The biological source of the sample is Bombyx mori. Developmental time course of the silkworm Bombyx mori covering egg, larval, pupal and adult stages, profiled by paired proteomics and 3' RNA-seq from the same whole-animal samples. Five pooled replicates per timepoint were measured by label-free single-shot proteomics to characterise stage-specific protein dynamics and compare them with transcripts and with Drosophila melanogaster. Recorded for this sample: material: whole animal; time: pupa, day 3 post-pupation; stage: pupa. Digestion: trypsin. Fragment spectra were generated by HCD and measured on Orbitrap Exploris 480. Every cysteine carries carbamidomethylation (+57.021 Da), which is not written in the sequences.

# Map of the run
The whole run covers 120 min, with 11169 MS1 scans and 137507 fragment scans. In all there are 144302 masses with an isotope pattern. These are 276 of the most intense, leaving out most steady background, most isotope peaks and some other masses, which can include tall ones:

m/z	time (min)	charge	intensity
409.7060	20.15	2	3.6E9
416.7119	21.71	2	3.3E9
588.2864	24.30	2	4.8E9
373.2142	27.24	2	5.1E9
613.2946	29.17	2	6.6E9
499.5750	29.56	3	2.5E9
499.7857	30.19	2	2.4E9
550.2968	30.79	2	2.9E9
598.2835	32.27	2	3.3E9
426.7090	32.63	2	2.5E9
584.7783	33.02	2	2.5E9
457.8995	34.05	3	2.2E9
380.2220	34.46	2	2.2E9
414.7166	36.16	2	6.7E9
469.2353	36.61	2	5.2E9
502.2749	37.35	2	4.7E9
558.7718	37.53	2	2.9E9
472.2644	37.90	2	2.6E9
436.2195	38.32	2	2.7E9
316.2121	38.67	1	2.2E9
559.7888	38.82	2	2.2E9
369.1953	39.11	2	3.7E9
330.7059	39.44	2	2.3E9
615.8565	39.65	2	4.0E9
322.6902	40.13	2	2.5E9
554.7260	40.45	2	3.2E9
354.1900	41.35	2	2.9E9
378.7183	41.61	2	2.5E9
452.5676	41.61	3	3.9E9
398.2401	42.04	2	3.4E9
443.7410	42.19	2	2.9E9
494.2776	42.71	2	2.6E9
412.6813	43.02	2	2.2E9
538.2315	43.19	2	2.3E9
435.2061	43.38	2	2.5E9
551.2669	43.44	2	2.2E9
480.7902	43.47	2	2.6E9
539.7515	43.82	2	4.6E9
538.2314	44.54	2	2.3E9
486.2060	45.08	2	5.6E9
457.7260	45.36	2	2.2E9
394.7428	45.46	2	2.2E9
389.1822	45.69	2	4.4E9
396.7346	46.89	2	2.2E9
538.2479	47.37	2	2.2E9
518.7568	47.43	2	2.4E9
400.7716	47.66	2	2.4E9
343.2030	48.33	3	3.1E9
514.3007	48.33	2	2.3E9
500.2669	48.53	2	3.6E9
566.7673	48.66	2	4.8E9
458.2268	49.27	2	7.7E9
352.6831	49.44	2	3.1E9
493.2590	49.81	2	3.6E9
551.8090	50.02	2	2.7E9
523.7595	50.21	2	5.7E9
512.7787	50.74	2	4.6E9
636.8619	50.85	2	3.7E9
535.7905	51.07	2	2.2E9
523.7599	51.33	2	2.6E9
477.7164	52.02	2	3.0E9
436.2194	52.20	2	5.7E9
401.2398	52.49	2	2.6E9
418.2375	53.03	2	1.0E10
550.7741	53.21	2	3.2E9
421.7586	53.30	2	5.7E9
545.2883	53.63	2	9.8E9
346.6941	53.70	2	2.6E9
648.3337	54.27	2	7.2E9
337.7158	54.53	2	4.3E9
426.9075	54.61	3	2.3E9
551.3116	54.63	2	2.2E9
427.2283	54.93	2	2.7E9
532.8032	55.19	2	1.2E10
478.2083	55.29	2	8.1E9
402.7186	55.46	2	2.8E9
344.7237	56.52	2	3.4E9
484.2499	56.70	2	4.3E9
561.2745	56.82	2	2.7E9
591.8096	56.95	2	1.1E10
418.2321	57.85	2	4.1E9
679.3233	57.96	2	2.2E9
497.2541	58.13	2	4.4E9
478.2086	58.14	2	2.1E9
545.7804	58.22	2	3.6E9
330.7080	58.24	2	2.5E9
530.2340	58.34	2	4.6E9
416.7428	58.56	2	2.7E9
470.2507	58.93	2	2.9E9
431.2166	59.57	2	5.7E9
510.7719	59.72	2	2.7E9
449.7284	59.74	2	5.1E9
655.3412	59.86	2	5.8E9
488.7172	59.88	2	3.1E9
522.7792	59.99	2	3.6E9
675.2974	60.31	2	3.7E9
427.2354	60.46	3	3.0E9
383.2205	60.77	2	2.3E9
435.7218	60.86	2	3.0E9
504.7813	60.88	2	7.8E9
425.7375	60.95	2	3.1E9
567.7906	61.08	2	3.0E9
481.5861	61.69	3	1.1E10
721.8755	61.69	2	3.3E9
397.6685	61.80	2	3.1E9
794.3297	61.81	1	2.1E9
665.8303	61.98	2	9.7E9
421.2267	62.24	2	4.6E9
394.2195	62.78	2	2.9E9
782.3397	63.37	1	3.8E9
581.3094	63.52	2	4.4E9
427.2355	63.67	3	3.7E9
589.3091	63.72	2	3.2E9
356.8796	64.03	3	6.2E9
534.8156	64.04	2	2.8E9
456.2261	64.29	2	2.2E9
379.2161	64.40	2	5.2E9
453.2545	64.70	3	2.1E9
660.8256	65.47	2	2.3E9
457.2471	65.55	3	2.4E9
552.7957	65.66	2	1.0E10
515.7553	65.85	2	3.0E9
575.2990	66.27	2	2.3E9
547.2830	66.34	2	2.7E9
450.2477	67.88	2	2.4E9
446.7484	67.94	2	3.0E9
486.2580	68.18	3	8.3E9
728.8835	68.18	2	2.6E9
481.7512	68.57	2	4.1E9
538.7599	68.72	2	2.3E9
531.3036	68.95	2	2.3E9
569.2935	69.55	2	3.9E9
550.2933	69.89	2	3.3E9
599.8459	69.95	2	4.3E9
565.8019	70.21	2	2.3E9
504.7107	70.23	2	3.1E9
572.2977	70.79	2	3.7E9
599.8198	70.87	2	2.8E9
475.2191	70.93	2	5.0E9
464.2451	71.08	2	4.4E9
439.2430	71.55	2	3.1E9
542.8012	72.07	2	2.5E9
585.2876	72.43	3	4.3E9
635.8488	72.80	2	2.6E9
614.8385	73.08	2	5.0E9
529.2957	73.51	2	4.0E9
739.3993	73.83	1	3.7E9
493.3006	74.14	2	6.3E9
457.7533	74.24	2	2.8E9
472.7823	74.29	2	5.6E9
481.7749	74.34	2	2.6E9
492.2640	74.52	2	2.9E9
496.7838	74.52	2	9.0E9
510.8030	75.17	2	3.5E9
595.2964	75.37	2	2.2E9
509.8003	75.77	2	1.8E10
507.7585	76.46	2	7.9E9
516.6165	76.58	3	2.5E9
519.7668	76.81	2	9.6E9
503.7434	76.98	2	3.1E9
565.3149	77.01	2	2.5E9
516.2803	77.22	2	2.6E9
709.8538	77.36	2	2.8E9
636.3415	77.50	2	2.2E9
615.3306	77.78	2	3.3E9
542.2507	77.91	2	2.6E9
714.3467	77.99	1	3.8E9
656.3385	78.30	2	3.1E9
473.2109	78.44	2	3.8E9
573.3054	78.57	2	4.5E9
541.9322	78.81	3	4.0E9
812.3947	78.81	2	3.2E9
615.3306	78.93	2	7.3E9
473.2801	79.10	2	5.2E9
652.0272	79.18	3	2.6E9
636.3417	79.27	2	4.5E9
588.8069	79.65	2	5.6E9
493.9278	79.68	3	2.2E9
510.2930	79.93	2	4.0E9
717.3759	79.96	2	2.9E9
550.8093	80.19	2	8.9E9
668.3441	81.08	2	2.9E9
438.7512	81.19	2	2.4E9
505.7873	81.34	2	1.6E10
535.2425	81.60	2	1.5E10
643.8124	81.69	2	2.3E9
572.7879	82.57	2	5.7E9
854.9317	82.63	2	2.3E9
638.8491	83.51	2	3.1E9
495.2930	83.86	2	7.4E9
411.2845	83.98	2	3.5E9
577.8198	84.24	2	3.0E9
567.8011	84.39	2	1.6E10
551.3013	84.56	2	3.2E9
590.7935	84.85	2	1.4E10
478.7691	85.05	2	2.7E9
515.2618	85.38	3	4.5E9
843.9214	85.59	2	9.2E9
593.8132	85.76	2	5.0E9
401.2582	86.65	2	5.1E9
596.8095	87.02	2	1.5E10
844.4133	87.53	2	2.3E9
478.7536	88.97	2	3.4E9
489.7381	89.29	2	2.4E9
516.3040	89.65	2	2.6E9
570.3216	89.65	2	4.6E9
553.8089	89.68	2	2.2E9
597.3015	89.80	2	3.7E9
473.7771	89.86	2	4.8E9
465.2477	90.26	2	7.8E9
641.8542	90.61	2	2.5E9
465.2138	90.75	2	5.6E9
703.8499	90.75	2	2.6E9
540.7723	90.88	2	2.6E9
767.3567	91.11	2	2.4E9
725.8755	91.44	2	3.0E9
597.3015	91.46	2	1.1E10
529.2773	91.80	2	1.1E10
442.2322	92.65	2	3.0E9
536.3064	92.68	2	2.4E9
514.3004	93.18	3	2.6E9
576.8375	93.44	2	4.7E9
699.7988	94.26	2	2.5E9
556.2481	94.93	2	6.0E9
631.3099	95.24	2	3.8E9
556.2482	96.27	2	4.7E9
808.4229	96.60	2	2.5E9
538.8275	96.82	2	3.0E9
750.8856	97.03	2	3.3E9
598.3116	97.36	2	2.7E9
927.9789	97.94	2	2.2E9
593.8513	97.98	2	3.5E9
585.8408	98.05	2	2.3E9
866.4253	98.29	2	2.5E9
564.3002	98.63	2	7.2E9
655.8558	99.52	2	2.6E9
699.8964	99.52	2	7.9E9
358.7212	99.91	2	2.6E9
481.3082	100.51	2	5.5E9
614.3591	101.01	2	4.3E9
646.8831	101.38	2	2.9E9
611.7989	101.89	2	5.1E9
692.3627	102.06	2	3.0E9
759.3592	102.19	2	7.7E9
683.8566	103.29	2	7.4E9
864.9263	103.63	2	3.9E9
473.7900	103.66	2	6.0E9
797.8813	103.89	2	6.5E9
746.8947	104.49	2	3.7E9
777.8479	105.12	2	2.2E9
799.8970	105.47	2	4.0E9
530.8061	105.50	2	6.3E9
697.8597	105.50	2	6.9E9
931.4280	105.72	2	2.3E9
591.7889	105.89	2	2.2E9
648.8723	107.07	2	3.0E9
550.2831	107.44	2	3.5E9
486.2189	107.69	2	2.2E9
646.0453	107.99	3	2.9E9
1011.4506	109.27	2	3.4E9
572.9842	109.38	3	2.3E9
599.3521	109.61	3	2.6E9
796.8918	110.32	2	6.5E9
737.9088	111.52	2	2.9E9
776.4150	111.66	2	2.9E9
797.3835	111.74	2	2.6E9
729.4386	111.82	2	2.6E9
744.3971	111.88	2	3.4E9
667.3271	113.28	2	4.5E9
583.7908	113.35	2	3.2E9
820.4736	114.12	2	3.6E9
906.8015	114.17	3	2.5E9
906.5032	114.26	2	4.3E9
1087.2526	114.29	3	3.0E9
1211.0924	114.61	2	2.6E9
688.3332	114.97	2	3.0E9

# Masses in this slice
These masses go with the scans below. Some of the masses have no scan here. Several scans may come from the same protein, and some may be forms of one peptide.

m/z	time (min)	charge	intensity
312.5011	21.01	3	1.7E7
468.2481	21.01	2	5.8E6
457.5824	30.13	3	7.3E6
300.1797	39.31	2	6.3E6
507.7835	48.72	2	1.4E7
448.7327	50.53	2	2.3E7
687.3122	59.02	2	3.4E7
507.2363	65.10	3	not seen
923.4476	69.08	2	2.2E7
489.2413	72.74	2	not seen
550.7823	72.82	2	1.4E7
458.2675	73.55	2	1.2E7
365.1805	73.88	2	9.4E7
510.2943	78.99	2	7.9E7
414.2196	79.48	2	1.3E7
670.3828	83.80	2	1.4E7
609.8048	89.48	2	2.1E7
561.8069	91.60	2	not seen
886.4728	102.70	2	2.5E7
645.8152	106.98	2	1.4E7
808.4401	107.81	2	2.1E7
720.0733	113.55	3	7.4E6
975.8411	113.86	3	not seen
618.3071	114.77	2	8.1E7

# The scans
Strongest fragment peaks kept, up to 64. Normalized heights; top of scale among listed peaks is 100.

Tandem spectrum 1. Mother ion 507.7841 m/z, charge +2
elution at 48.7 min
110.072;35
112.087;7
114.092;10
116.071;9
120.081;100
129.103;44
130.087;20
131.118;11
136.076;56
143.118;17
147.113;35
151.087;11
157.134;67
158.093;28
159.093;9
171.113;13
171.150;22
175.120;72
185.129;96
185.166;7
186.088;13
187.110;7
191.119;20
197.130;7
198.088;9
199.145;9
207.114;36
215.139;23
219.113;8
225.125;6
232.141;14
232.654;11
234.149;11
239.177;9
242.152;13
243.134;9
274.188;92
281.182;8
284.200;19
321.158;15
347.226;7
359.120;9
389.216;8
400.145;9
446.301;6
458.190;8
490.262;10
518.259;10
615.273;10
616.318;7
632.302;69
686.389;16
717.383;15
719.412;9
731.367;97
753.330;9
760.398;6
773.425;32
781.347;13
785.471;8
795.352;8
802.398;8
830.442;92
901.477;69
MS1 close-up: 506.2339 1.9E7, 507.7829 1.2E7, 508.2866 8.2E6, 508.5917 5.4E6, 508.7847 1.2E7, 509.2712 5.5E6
Peptide call: IAVVNEDVR
Assignment confidence: 0.99
Ions assigned: 112.087 is imm(R-NH3); 143.118 is int(AV-CO); 157.134 is a2; 158.093 is y1-NH3; 171.113 is int(AV); 171.150 is int(VV-CO); 175.120 is y1; 185.129 is b2; 199.145 is int(VV); 274.188 is y2; 284.200 is b3; 359.120 is int(NED); 389.216 is y3; 458.190 is int(VNED); 518.259 is y4; 615.273 is y5-NH3; 632.302 is y5; 731.367 is y6; 830.442 is y7; 901.477 is y8

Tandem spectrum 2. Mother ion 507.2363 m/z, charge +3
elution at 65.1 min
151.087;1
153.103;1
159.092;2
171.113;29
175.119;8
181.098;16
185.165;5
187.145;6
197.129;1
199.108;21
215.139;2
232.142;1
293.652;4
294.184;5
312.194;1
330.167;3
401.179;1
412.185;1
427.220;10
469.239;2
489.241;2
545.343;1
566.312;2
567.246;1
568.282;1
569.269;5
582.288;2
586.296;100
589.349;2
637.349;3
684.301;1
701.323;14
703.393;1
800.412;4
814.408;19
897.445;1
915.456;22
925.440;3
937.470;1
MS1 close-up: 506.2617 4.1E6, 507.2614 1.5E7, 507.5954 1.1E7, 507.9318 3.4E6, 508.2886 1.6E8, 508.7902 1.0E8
Peptide call: not identified

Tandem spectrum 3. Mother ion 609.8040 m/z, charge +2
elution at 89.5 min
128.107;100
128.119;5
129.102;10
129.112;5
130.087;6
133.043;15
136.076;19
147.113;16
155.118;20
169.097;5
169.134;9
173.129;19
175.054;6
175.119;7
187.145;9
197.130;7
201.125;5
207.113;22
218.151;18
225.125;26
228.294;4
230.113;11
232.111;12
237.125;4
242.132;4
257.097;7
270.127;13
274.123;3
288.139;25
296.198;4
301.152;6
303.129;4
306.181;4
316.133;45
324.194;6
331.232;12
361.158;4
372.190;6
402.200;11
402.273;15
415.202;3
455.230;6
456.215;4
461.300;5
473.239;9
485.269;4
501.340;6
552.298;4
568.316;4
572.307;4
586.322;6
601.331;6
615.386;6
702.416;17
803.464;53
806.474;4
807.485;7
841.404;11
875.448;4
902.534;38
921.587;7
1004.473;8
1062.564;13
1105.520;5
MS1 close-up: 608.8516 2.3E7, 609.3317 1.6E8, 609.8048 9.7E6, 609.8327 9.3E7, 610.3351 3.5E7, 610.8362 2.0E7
Peptide call: unknown

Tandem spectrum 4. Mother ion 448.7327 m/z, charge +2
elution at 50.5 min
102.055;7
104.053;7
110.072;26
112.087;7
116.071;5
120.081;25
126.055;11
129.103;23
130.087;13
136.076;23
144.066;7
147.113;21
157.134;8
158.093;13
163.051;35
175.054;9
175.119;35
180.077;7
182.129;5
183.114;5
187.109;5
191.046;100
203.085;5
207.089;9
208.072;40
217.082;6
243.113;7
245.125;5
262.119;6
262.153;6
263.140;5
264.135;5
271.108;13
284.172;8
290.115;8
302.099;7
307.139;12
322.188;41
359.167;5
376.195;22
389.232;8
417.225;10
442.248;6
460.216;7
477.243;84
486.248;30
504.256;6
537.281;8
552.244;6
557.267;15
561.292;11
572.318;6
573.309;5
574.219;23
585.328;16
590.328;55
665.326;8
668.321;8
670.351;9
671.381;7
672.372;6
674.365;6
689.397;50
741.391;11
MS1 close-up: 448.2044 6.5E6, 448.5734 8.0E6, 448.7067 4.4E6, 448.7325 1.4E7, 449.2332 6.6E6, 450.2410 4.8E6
Peptide call: KYTQNSR
Assignment confidence: 0.75
Ions assigned: 112.087 is imm(R-NH3); 136.076 is imm(Y); 158.093 is y1-NH3; 175.119 is y1; 245.125 is y2-NH3; 262.153 is y2; 359.167 is y3-NH3; 376.195 is y3; 486.248 is y4-H2O; 504.256 is y4

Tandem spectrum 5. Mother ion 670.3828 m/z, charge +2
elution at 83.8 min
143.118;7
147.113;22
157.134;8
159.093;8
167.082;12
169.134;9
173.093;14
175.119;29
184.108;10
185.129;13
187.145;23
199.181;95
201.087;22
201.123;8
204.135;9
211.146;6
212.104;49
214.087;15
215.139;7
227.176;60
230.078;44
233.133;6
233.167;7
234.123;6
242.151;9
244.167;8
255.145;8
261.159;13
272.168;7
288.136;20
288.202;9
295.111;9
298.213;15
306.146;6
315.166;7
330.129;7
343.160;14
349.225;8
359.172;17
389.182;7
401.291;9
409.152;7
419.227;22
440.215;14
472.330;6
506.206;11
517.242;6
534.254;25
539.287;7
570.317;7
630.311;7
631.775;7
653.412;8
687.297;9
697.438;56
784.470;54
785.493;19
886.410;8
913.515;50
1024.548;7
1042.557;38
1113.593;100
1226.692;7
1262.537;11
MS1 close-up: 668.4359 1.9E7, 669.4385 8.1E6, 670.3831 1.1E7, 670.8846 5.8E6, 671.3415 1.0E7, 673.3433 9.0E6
Peptide call: LLAEESPQALLR
Assignment confidence: 0.99
Ions assigned: 157.134 is int(LA-CO); 173.093 is int(AE-CO); 175.119 is y1; 185.129 is int(LA); 199.181 is a2; 201.087 is int(AE); 227.176 is b2; 288.202 is y2; 298.213 is b3; 330.129 is int(AEE); 349.225 is y6^2+; 401.291 is y3; 472.330 is y4; 697.438 is y6; 784.470 is y7; 913.515 is y8; 1024.548 is y9-H2O; 1042.557 is y9; 1113.593 is y10

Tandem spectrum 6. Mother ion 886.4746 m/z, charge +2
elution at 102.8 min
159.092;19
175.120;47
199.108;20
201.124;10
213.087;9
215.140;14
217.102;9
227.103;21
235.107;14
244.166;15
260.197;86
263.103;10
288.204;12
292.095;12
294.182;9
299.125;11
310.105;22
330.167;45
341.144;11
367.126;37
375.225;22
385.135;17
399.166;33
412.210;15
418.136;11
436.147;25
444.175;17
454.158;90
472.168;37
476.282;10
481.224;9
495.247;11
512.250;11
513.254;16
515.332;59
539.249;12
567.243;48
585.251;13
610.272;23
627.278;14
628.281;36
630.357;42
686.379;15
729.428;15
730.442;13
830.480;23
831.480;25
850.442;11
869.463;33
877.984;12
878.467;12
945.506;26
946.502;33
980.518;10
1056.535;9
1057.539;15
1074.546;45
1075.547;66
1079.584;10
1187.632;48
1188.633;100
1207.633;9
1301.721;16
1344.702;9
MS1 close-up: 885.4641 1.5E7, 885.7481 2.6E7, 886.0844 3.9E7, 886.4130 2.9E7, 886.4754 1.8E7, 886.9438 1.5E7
Peptide call: no confident match

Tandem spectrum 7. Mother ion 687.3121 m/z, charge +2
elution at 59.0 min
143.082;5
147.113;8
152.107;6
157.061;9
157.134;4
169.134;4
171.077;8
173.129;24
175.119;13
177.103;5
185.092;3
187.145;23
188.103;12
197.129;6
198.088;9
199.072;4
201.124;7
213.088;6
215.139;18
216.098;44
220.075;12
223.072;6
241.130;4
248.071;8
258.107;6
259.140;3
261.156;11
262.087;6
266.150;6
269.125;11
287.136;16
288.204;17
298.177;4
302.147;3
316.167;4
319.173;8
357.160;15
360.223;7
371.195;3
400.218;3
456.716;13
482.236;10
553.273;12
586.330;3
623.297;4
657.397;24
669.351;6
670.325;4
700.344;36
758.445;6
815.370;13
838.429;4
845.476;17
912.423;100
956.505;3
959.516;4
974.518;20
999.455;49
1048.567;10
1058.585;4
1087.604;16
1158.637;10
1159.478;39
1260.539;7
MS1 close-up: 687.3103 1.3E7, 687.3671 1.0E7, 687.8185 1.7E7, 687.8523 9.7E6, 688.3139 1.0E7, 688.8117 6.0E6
Peptide call: LTCSPDFAYGSR
Assignment confidence: 0.99
Ions assigned: 175.119 is y1; 185.092 is int(SP); 187.145 is a2; 197.129 is b2-H2O; 213.088 is int(PD); 215.139 is b2; 220.075 is int(CS-CO); 248.071 is int(CS); 262.087 is int(TC); 302.147 is y3-NH3; 319.173 is y3; 357.160 is b3-H2O; 456.716 is y8^2+; 482.236 is y4; 553.273 is y5; 700.344 is y6; 815.370 is y7; 912.423 is y8; 999.455 is y9; 1159.478 is y10; 1260.539 is y11
Likely also present: NTALESTPSLVNK (2+), giving 147.113 is y1; 216.098 is b2; 261.156 is y2; 287.136 is b3; 360.223 is y3; 400.218 is b4; 657.397 is y6; 758.445 is y7; 845.476 is y8; 974.518 is y9; 1087.604 is y10; 1158.637 is y11

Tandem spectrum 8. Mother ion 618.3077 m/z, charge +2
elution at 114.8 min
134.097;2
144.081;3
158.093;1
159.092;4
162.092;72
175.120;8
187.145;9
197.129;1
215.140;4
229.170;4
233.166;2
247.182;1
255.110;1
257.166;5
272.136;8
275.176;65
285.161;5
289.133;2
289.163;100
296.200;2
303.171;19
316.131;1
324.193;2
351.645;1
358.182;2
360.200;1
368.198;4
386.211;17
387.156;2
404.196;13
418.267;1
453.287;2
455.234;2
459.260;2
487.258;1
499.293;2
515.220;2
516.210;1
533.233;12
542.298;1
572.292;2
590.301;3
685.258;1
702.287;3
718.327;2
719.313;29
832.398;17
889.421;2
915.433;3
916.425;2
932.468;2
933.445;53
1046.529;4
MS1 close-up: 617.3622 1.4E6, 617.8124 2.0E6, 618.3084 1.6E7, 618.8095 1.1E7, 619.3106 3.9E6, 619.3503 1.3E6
Peptide call: unidentified

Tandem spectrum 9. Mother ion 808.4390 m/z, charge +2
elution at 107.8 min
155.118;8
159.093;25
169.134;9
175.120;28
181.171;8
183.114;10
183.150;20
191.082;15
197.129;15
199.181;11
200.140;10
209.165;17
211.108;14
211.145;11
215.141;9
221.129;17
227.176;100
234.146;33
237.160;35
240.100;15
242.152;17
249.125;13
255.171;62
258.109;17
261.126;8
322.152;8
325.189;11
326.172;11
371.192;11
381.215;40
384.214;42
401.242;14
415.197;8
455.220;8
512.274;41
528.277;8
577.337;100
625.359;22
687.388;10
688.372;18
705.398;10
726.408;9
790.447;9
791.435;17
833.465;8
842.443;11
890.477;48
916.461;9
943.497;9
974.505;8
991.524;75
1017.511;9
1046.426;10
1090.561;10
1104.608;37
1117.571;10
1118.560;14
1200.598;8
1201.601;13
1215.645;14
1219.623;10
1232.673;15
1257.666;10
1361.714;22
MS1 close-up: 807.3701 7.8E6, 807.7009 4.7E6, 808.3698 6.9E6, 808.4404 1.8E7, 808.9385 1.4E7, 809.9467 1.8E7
Peptide call: [Acetyl]-VLEQLTGQQPVFSK
Assignment confidence: 0.90
Ions assigned: 169.134 is int(PV-CO); 197.129 is int(PV); 215.141 is int(LT); 227.176 is a2; 234.146 is y2; 237.160 is b2-H2O; 240.100 is int(EQ-H2O); 242.152 is int(QL); 255.171 is b2; 258.109 is int(EQ); 325.189 is int(QPV); 371.192 is int(LEQ); 381.215 is y3; 384.214 is b3; 415.197 is int(TGQQ); 512.274 is b4; 577.337 is y5; 625.359 is b5; 687.388 is y6-H2O; 688.372 is y6-NH3; 705.398 is y6; 726.408 is b6; 833.465 is y7; 890.477 is y8; 974.505 is y9-NH3; 991.524 is y9; 1104.608 is y10; 1215.645 is y11-NH3; 1232.673 is y11; 1361.714 is y12

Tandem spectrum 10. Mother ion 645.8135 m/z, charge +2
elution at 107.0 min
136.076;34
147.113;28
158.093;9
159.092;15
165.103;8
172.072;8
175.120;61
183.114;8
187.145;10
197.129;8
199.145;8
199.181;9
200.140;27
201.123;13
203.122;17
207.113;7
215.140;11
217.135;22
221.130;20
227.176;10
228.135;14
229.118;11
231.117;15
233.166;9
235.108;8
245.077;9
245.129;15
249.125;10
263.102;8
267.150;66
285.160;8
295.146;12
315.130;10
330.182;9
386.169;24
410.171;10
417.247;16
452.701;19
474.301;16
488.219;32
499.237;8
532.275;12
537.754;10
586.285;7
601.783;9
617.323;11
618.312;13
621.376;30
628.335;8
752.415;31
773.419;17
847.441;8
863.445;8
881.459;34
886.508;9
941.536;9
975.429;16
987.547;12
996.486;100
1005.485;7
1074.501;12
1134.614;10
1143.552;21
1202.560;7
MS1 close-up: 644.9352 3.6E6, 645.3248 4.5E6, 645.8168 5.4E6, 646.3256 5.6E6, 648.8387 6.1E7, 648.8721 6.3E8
Peptide call: FFDEMFTVVR
Assignment confidence: 0.99
Ions assigned: 158.093 is y1-NH3; 175.120 is y1; 267.150 is a2; 295.146 is b2; 410.171 is b3; 474.301 is y4; 621.376 is y5; 752.415 is y6; 863.445 is y7-H2O; 881.459 is y7; 996.486 is y8; 1143.552 is y9

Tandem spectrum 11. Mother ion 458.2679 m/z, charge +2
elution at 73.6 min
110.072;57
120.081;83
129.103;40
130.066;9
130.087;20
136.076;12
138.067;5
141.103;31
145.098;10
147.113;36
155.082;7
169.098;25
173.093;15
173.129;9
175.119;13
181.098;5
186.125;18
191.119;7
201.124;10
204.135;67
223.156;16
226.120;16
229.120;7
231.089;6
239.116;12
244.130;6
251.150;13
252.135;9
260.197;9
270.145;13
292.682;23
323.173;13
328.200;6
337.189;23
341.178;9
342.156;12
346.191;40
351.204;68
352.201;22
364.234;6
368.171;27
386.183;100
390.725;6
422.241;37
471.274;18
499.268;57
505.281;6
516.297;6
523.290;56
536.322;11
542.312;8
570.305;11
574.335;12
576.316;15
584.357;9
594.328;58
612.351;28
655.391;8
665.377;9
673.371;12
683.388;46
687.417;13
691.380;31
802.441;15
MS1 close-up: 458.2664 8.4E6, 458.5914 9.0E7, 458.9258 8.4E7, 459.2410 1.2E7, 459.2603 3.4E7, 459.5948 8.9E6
Peptide call: IDLSQALR
Assignment confidence: 0.70
Ions assigned: 175.119 is y1; 201.124 is a2; 229.120 is b2; 574.335 is y5; 687.417 is y6; 802.441 is y7
Likely also present: FTHILAPATAFGK (3+), giving 147.113 is y1; 204.135 is y2; 351.204 is y3; 386.183 is b3; 422.241 is y4; 499.268 is b4; 523.290 is y5; 594.328 is y6; 612.351 is b5; 683.388 is b6; 691.380 is y7

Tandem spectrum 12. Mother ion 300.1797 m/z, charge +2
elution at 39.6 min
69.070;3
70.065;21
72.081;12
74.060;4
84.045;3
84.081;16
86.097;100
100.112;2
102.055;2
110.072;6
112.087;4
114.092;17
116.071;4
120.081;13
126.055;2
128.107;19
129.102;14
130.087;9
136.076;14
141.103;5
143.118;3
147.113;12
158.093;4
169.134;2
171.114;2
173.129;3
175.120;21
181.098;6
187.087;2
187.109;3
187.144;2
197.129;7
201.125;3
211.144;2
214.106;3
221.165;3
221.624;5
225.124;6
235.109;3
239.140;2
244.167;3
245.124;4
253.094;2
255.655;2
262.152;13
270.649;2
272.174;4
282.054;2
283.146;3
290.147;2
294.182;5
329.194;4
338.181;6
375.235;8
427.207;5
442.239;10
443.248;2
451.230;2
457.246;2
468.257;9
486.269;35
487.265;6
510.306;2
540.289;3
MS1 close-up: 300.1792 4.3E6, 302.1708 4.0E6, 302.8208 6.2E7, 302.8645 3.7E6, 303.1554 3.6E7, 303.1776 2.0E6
Peptide call: unassigned

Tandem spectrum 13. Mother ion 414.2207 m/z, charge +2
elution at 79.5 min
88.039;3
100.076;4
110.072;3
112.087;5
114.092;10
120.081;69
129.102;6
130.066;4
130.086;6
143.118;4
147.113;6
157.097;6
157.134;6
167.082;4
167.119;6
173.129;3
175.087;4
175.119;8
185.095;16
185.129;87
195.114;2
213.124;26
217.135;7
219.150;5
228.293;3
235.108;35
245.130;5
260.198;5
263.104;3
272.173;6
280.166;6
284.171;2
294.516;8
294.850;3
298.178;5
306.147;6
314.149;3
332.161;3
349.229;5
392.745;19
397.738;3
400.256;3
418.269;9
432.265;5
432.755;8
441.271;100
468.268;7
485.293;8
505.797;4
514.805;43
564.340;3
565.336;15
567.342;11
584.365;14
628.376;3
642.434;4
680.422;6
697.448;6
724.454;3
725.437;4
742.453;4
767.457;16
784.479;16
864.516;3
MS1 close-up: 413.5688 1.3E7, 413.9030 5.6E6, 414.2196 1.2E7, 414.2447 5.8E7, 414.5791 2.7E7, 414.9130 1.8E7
Peptide call: DFFGTIK
Assignment confidence: 0.65
Ions assigned: 88.039 is a1; 120.081 is imm(F); 129.102 is y1-H2O; 130.086 is y1-NH3; 147.113 is y1; 235.108 is a2; 260.198 is y2; 263.104 is b2; 306.147 is int(FGT); 400.256 is y4-H2O; 418.269 is y4; 565.336 is y5

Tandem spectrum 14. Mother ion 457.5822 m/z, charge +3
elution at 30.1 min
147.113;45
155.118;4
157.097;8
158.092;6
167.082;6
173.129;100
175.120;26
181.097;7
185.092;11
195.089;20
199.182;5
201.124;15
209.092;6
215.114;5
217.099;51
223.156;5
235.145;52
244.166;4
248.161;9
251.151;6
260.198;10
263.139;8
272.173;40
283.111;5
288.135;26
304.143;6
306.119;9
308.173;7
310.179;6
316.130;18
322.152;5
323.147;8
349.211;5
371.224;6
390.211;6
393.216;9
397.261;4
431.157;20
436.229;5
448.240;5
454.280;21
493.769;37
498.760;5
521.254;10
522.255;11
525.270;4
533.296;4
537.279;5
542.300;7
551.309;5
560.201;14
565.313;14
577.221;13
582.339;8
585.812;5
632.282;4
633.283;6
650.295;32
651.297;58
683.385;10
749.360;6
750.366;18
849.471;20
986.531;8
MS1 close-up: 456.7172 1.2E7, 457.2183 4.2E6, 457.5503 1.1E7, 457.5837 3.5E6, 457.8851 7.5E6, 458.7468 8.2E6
Peptide call: TVSPHGQLTTTTK
Assignment confidence: 0.99
Ions assigned: 147.113 is y1; 173.129 is a2; 201.124 is b2; 248.161 is y2; 304.143 is int(SPH-H2O); 322.152 is int(SPH); 323.147 is int(HGQ); 349.211 is y3; 436.229 is int(HGQL); 493.769 is y9^2+; 533.296 is y5-H2O; 542.300 is y10^2+; 551.309 is y5; 585.812 is y11^2+; 849.471 is y8; 986.531 is y9
Likely also present: YVEMQSR (2+), giving 175.120 is y1; 263.139 is b2; 390.211 is y3; 521.254 is y4; 650.295 is y5; 749.360 is y6

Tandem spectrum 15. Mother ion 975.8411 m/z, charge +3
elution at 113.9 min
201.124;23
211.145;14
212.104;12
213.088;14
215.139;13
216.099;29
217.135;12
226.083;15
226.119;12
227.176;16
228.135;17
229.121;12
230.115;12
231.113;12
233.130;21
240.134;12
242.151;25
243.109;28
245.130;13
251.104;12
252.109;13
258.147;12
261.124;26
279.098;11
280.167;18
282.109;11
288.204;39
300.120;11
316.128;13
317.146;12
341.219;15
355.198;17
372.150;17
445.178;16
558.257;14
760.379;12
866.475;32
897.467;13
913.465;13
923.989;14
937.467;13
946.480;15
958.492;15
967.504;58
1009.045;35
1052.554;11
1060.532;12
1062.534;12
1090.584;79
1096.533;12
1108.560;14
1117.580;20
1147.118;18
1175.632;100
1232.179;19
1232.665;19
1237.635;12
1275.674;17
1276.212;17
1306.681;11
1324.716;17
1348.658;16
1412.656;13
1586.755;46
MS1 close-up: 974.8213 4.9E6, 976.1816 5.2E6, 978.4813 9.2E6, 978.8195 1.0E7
Peptide call: YDPSIGIYGLDFYVVLGRPGFNVAHR
Assignment confidence: 0.90
Ions assigned: 233.130 is y4-NH3^2+; 240.134 is int(SIG-H2O); 251.104 is a2; 258.147 is int(SIG); 279.098 is b2; 282.109 is int(DPS-H2O); 300.120 is int(DPS); 355.198 is int(PSIG); 445.178 is b4-H2O; 558.257 is b5-H2O; 866.475 is y15^2+; 897.467 is y8; 923.989 is y16^2+; 1009.045 is y18^2+; 1090.584 is y19^2+; 1147.118 is y20^2+; 1175.632 is y21^2+; 1232.179 is y22^2+; 1275.674 is y23^2+

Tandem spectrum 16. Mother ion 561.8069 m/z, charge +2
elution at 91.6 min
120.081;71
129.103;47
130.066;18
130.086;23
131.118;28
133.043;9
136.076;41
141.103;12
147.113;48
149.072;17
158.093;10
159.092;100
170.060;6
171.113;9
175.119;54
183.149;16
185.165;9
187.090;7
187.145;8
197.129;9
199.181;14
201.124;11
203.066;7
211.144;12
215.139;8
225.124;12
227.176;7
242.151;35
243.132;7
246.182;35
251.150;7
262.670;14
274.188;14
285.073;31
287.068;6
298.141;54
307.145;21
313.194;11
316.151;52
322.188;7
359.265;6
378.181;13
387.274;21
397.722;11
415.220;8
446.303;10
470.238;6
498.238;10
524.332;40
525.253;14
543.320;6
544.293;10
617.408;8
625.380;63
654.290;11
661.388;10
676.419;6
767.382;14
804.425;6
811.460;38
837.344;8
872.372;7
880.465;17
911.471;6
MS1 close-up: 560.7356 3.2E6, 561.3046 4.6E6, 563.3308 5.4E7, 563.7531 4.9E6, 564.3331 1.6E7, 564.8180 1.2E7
Peptide call: [Gln->pyro-Glu]-QSIWTHLVR
Assignment confidence: 0.95
Ions assigned: 158.093 is y1-NH3; 159.092 is imm(W); 175.119 is y1; 262.670 is y4^2+; 274.188 is y2; 313.194 is y5^2+; 387.274 is y3; 397.722 is y6-NH3^2+; 470.238 is a4; 498.238 is b4; 524.332 is y4; 625.380 is y5; 811.460 is y6
Likely also present: LQLLEFACK (2+), giving 147.113 is y1; 242.151 is b2; 307.145 is y2; 378.181 is y3; 525.253 is y4; 654.290 is y5; 767.382 is y6; 880.465 is y7

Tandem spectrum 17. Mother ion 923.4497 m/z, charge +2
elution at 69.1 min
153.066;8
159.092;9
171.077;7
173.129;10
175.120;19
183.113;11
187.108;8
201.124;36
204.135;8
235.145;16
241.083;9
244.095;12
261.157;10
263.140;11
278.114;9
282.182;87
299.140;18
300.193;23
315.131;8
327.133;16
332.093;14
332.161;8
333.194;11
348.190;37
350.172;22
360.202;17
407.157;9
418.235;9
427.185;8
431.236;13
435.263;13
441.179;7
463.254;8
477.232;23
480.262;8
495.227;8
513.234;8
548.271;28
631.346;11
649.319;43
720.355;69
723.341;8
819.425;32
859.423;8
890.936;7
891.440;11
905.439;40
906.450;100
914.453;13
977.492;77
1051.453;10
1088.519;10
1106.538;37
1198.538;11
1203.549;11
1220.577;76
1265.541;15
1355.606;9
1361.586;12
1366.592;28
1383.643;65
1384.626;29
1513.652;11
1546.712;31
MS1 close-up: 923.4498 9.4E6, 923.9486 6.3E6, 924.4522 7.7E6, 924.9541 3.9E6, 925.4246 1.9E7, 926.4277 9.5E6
Peptide call: ISVYYNEASVATAESGGK
Assignment confidence: 0.99
Ions assigned: 173.129 is a2; 183.113 is b2-H2O; 187.108 is y2-NH3; 201.124 is b2; 204.135 is y2; 235.145 is int(VY-CO); 244.095 is int(NE); 261.157 is y3; 263.140 is int(VY); 278.114 is int(YN); 282.182 is b3-H2O; 299.140 is int(YY-CO); 300.193 is b3; 315.131 is int(NEA); 327.133 is int(YY); 332.161 is int(SVY-H2O); 348.190 is y4; 350.172 is int(SVY); 407.157 is int(YNE); 435.263 is a4; 441.179 is int(YYN); 463.254 is b4; 477.232 is y5; 513.234 is int(SVYY); 548.271 is y6; 649.319 is y7; 720.355 is y8; 723.341 is b6-NH3; 819.425 is y9; 906.450 is y10; 914.453 is precursor-H2O^2+; 977.492 is y11; 1088.519 is y12-H2O; 1106.538 is y12; 1203.549 is y13-NH3; 1220.577 is y13; 1383.643 is y14; 1546.712 is y15

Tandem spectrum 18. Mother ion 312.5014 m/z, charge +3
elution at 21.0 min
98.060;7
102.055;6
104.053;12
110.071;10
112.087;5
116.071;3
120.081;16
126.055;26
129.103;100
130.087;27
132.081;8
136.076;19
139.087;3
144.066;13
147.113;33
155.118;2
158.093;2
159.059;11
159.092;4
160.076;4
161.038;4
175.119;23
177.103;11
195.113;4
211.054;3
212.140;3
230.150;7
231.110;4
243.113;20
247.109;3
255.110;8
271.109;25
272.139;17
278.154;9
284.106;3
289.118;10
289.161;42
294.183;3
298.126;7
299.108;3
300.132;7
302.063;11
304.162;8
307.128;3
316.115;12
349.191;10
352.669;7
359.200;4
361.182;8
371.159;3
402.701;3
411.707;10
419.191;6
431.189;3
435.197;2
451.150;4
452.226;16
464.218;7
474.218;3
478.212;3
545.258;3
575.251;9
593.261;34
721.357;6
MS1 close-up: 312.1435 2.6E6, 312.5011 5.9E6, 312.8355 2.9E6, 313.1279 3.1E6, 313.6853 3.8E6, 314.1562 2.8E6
Peptide call: LTKEDAMK
Assignment confidence: 0.99
Ions assigned: 102.055 is imm(E); 104.053 is imm(M); 129.103 is y1-H2O; 130.087 is y1-NH3; 147.113 is y1; 278.154 is y2; 316.115 is int(EDA); 349.191 is y3; 352.669 is y6-NH3^2+; 361.182 is y6^2+; 402.701 is y7-H2O^2+; 411.707 is y7^2+; 464.218 is y4; 474.218 is int(TKED); 575.251 is y5-H2O; 593.261 is y5; 721.357 is y6

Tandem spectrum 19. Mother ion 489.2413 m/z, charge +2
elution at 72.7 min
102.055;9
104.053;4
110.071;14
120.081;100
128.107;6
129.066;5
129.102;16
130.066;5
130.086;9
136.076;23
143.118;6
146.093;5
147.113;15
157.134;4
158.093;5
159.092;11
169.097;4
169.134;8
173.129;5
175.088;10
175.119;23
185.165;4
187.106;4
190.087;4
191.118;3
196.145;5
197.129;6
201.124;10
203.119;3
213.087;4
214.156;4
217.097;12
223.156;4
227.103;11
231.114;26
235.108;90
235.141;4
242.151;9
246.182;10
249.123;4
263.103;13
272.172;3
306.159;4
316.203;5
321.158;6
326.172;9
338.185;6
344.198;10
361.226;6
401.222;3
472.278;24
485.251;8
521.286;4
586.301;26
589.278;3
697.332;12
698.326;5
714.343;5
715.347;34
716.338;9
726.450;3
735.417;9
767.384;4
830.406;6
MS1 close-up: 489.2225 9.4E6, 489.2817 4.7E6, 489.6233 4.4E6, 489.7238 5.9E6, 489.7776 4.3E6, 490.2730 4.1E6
Peptide call: FDGWPEVK
Assignment confidence: 0.98
Ions assigned: 102.055 is imm(E); 120.081 is imm(F); 129.102 is y1-H2O; 130.086 is y1-NH3; 147.113 is y1; 159.092 is imm(W); 235.108 is a2; 246.182 is y2; 263.103 is b2; 326.172 is int(PEV); 472.278 is y4; 830.406 is y7

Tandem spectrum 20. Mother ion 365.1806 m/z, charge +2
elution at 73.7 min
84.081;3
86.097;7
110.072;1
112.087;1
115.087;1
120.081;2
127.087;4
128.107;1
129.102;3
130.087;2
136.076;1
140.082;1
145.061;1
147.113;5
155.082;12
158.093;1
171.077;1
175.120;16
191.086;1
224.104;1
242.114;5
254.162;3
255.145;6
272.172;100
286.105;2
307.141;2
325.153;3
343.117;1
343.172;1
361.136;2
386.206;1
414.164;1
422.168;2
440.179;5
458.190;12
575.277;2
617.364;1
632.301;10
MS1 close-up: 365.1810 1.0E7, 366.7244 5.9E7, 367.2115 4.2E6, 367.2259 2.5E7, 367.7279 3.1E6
Peptide call: unidentified

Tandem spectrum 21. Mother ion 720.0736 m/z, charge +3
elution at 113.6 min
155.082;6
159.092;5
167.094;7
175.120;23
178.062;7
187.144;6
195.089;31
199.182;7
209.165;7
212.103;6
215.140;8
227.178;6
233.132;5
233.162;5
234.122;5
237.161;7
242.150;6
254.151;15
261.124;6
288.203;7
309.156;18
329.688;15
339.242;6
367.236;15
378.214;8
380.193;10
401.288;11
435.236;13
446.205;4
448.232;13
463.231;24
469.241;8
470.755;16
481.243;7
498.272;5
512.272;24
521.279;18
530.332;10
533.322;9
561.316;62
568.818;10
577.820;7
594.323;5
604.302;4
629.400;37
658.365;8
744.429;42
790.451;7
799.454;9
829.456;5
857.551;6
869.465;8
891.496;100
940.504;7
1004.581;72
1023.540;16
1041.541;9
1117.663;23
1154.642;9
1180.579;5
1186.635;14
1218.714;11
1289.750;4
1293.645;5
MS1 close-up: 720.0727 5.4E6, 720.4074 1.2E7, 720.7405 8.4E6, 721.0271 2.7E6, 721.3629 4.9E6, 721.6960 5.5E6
Peptide call: GHPGVIPPNATLIFDVELLR
Assignment confidence: 0.99
Ions assigned: 155.082 is int(PG); 167.094 is a2; 175.120 is y1; 187.144 is int(TL-CO); 195.089 is b2; 199.182 is int(LI-CO); 212.103 is int(PN); 215.140 is int(TL); 227.178 is int(LI); 254.151 is int(PGV); 288.203 is y2; 309.156 is int(PPN); 329.688 is b7^2+; 367.236 is int(PGVI); 378.214 is b8^2+; 380.193 is int(PPNA); 401.288 is y3; 435.236 is b9^2+; 448.232 is b5; 470.755 is b10^2+; 481.243 is int(PPNAT); 512.272 is b11-H2O^2+; 521.279 is b11^2+; 530.332 is y4; 533.322 is a6; 561.316 is b6; 568.818 is b12-H2O^2+; 577.820 is b12^2+; 594.323 is int(PPNATL); 629.400 is y5; 658.365 is b7; 744.429 is y6; 790.451 is y14-H2O^2+; 799.454 is y14^2+; 869.465 is b9; 891.496 is y7; 940.504 is b10; 1004.581 is y8; 1023.540 is b11-H2O; 1117.663 is y9; 1154.642 is b12; 1218.714 is y10; 1289.750 is y11

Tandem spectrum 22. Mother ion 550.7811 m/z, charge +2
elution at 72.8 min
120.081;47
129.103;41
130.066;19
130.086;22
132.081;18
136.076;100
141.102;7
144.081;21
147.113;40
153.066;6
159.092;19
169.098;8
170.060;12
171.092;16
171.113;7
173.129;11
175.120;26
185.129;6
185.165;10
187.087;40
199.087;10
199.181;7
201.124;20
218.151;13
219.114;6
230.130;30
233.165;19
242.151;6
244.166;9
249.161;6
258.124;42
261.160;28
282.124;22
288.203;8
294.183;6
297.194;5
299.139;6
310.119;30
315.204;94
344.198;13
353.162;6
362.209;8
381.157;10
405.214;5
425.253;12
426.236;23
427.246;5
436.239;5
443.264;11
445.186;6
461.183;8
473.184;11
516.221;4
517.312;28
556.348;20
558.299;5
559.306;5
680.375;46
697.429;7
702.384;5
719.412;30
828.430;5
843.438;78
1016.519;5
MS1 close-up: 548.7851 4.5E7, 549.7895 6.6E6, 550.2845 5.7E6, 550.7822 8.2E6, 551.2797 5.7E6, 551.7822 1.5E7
Peptide call: AWYYGAITR
Assignment confidence: 0.98
Ions assigned: 136.076 is imm(Y); 159.092 is imm(W); 175.120 is y1; 230.130 is a2; 242.151 is int(GAI); 258.124 is b2; 405.214 is int(YGAI); 443.264 is y4-NH3; 517.312 is y5; 680.375 is y6; 843.438 is y7

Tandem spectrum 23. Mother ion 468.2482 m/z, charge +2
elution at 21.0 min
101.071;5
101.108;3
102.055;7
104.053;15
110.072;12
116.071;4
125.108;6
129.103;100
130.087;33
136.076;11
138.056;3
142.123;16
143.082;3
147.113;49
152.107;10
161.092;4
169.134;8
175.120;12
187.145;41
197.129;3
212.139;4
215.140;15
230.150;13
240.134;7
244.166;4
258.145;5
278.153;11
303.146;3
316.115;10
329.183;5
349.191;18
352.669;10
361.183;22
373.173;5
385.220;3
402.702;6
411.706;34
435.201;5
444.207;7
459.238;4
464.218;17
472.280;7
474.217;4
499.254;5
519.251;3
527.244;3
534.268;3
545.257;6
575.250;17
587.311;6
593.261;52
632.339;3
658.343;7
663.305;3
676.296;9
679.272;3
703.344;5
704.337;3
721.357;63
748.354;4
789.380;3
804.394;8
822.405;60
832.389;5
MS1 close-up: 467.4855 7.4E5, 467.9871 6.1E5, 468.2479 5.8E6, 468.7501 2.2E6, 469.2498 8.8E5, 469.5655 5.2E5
Same neutral mass as scan 18, at another charge and at about the same time. Shared peaks include scan 18's y1, y2, y3, y4, y5, y6, y6^2+ and y7^2+.
Peptide call: LTKEDAMK
Assignment confidence: 0.99
Ions assigned: 101.108 is imm(K); 102.055 is imm(E); 104.053 is imm(M); 129.103 is y1-H2O; 130.087 is y1-NH3; 147.113 is y1; 187.145 is a2; 197.129 is b2-H2O; 212.139 is int(TK-H2O); 215.140 is b2; 230.150 is int(TK); 240.134 is int(KE-H2O); 258.145 is int(KE); 278.153 is y2; 316.115 is int(EDA); 349.191 is y3; 352.669 is y6-NH3^2+; 361.183 is y6^2+; 373.173 is int(KED); 402.702 is y7-H2O^2+; 411.706 is y7^2+; 444.207 is int(KEDA); 459.238 is precursor-H2O^2+; 464.218 is y4; 472.280 is b4; 474.217 is int(TKED); 575.250 is y5-H2O; 587.311 is b5; 593.261 is y5; 658.343 is b6; 703.344 is y6-H2O; 704.337 is y6-NH3; 721.357 is y6; 789.380 is b7; 804.394 is y7-H2O; 822.405 is y7

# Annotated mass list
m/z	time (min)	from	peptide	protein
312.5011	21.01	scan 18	LTKEDAMK	RpL11
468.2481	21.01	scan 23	LTKEDAMK	RpL11
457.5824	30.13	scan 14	TVSPHGQLTTTTK	Intracellular signal transduction (A0A8R2R925)
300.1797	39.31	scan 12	unknown	-
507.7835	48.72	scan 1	IAVVNEDVR	ABC transporter G family member 23 (A0A8R2M9F8)
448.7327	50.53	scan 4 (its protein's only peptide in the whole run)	KYTQNSR (uncertain)	18S rRNA (guanine-N(7))-methyltransferase (A0A8R2C757), if the peptide is right (rests on one peptide)
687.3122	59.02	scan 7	LTCSPDFAYGSR	peptidylprolyl isomerase (Q1HPH9)
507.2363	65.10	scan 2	unknown	-
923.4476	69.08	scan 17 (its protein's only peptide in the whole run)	ISVYYNEASVATAESGGK	bmtub3 (rests on one peptide)
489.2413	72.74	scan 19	FDGWPEVK	Intracellular signal transduction (A0A8R2R925)
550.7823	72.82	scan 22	AWYYGAITR	Cytoplasmic protein NCK1 (A0A8R2AT16)
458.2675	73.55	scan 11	IDLSQALR (uncertain)	DNA-directed RNA polymerase subunit (A0A8R2ALD3), if the peptide is right
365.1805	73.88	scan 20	unknown	-
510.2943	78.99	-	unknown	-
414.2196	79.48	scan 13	DFFGTIK (uncertain)	Intracellular signal transduction (A0A8R2R925), if the peptide is right
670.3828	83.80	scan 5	LLAEESPQALLR	ABC transporter G family member 23 (A0A8R2M9F8)
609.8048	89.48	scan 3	unknown	-
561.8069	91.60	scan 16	[Gln->pyro-Glu]-QSIWTHLVR	ABC transporter G family member 23 (A0A8R2M9F8)
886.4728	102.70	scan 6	unknown	-
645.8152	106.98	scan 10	FFDEMFTVVR	DNA-directed RNA polymerase subunit (A0A8R2ALD3)
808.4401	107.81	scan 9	[Acetyl]-VLEQLTGQQPVFSK	RpL11
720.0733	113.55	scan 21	GHPGVIPPNATLIFDVELLR	peptidylprolyl isomerase (Q1HPH9)
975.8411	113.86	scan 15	YDPSIGIYGLDFYVVLGRPGFNVAHR	RpL11
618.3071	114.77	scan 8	unknown	-

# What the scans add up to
- Scans 1, 5 and 16: 3 peptides of ABC transporter G family member 23 (A0A8R2M9F8). These scans cover residues 253-261, 294-305 and 456-464 of its 805 residues.
- Scans 7 and 21: 2 peptides of peptidylprolyl isomerase (733041, Q1HPH9). These scans cover residues 75-106 of its 108 residues.
- Scans 9, 15, 18 and 23: 3 peptides of Ribosomal protein L11 (RpL11, Q5UAS8). These scans cover residues 54-67, 134-159 and 172-179 of its 195 residues.
- Scans 14 and 19: 2 peptides of Intracellular signal transduction (A0A8R2R925). These scans cover residues 290-297 and 535-547 of its 901 residues. Scan 13 may belong here too.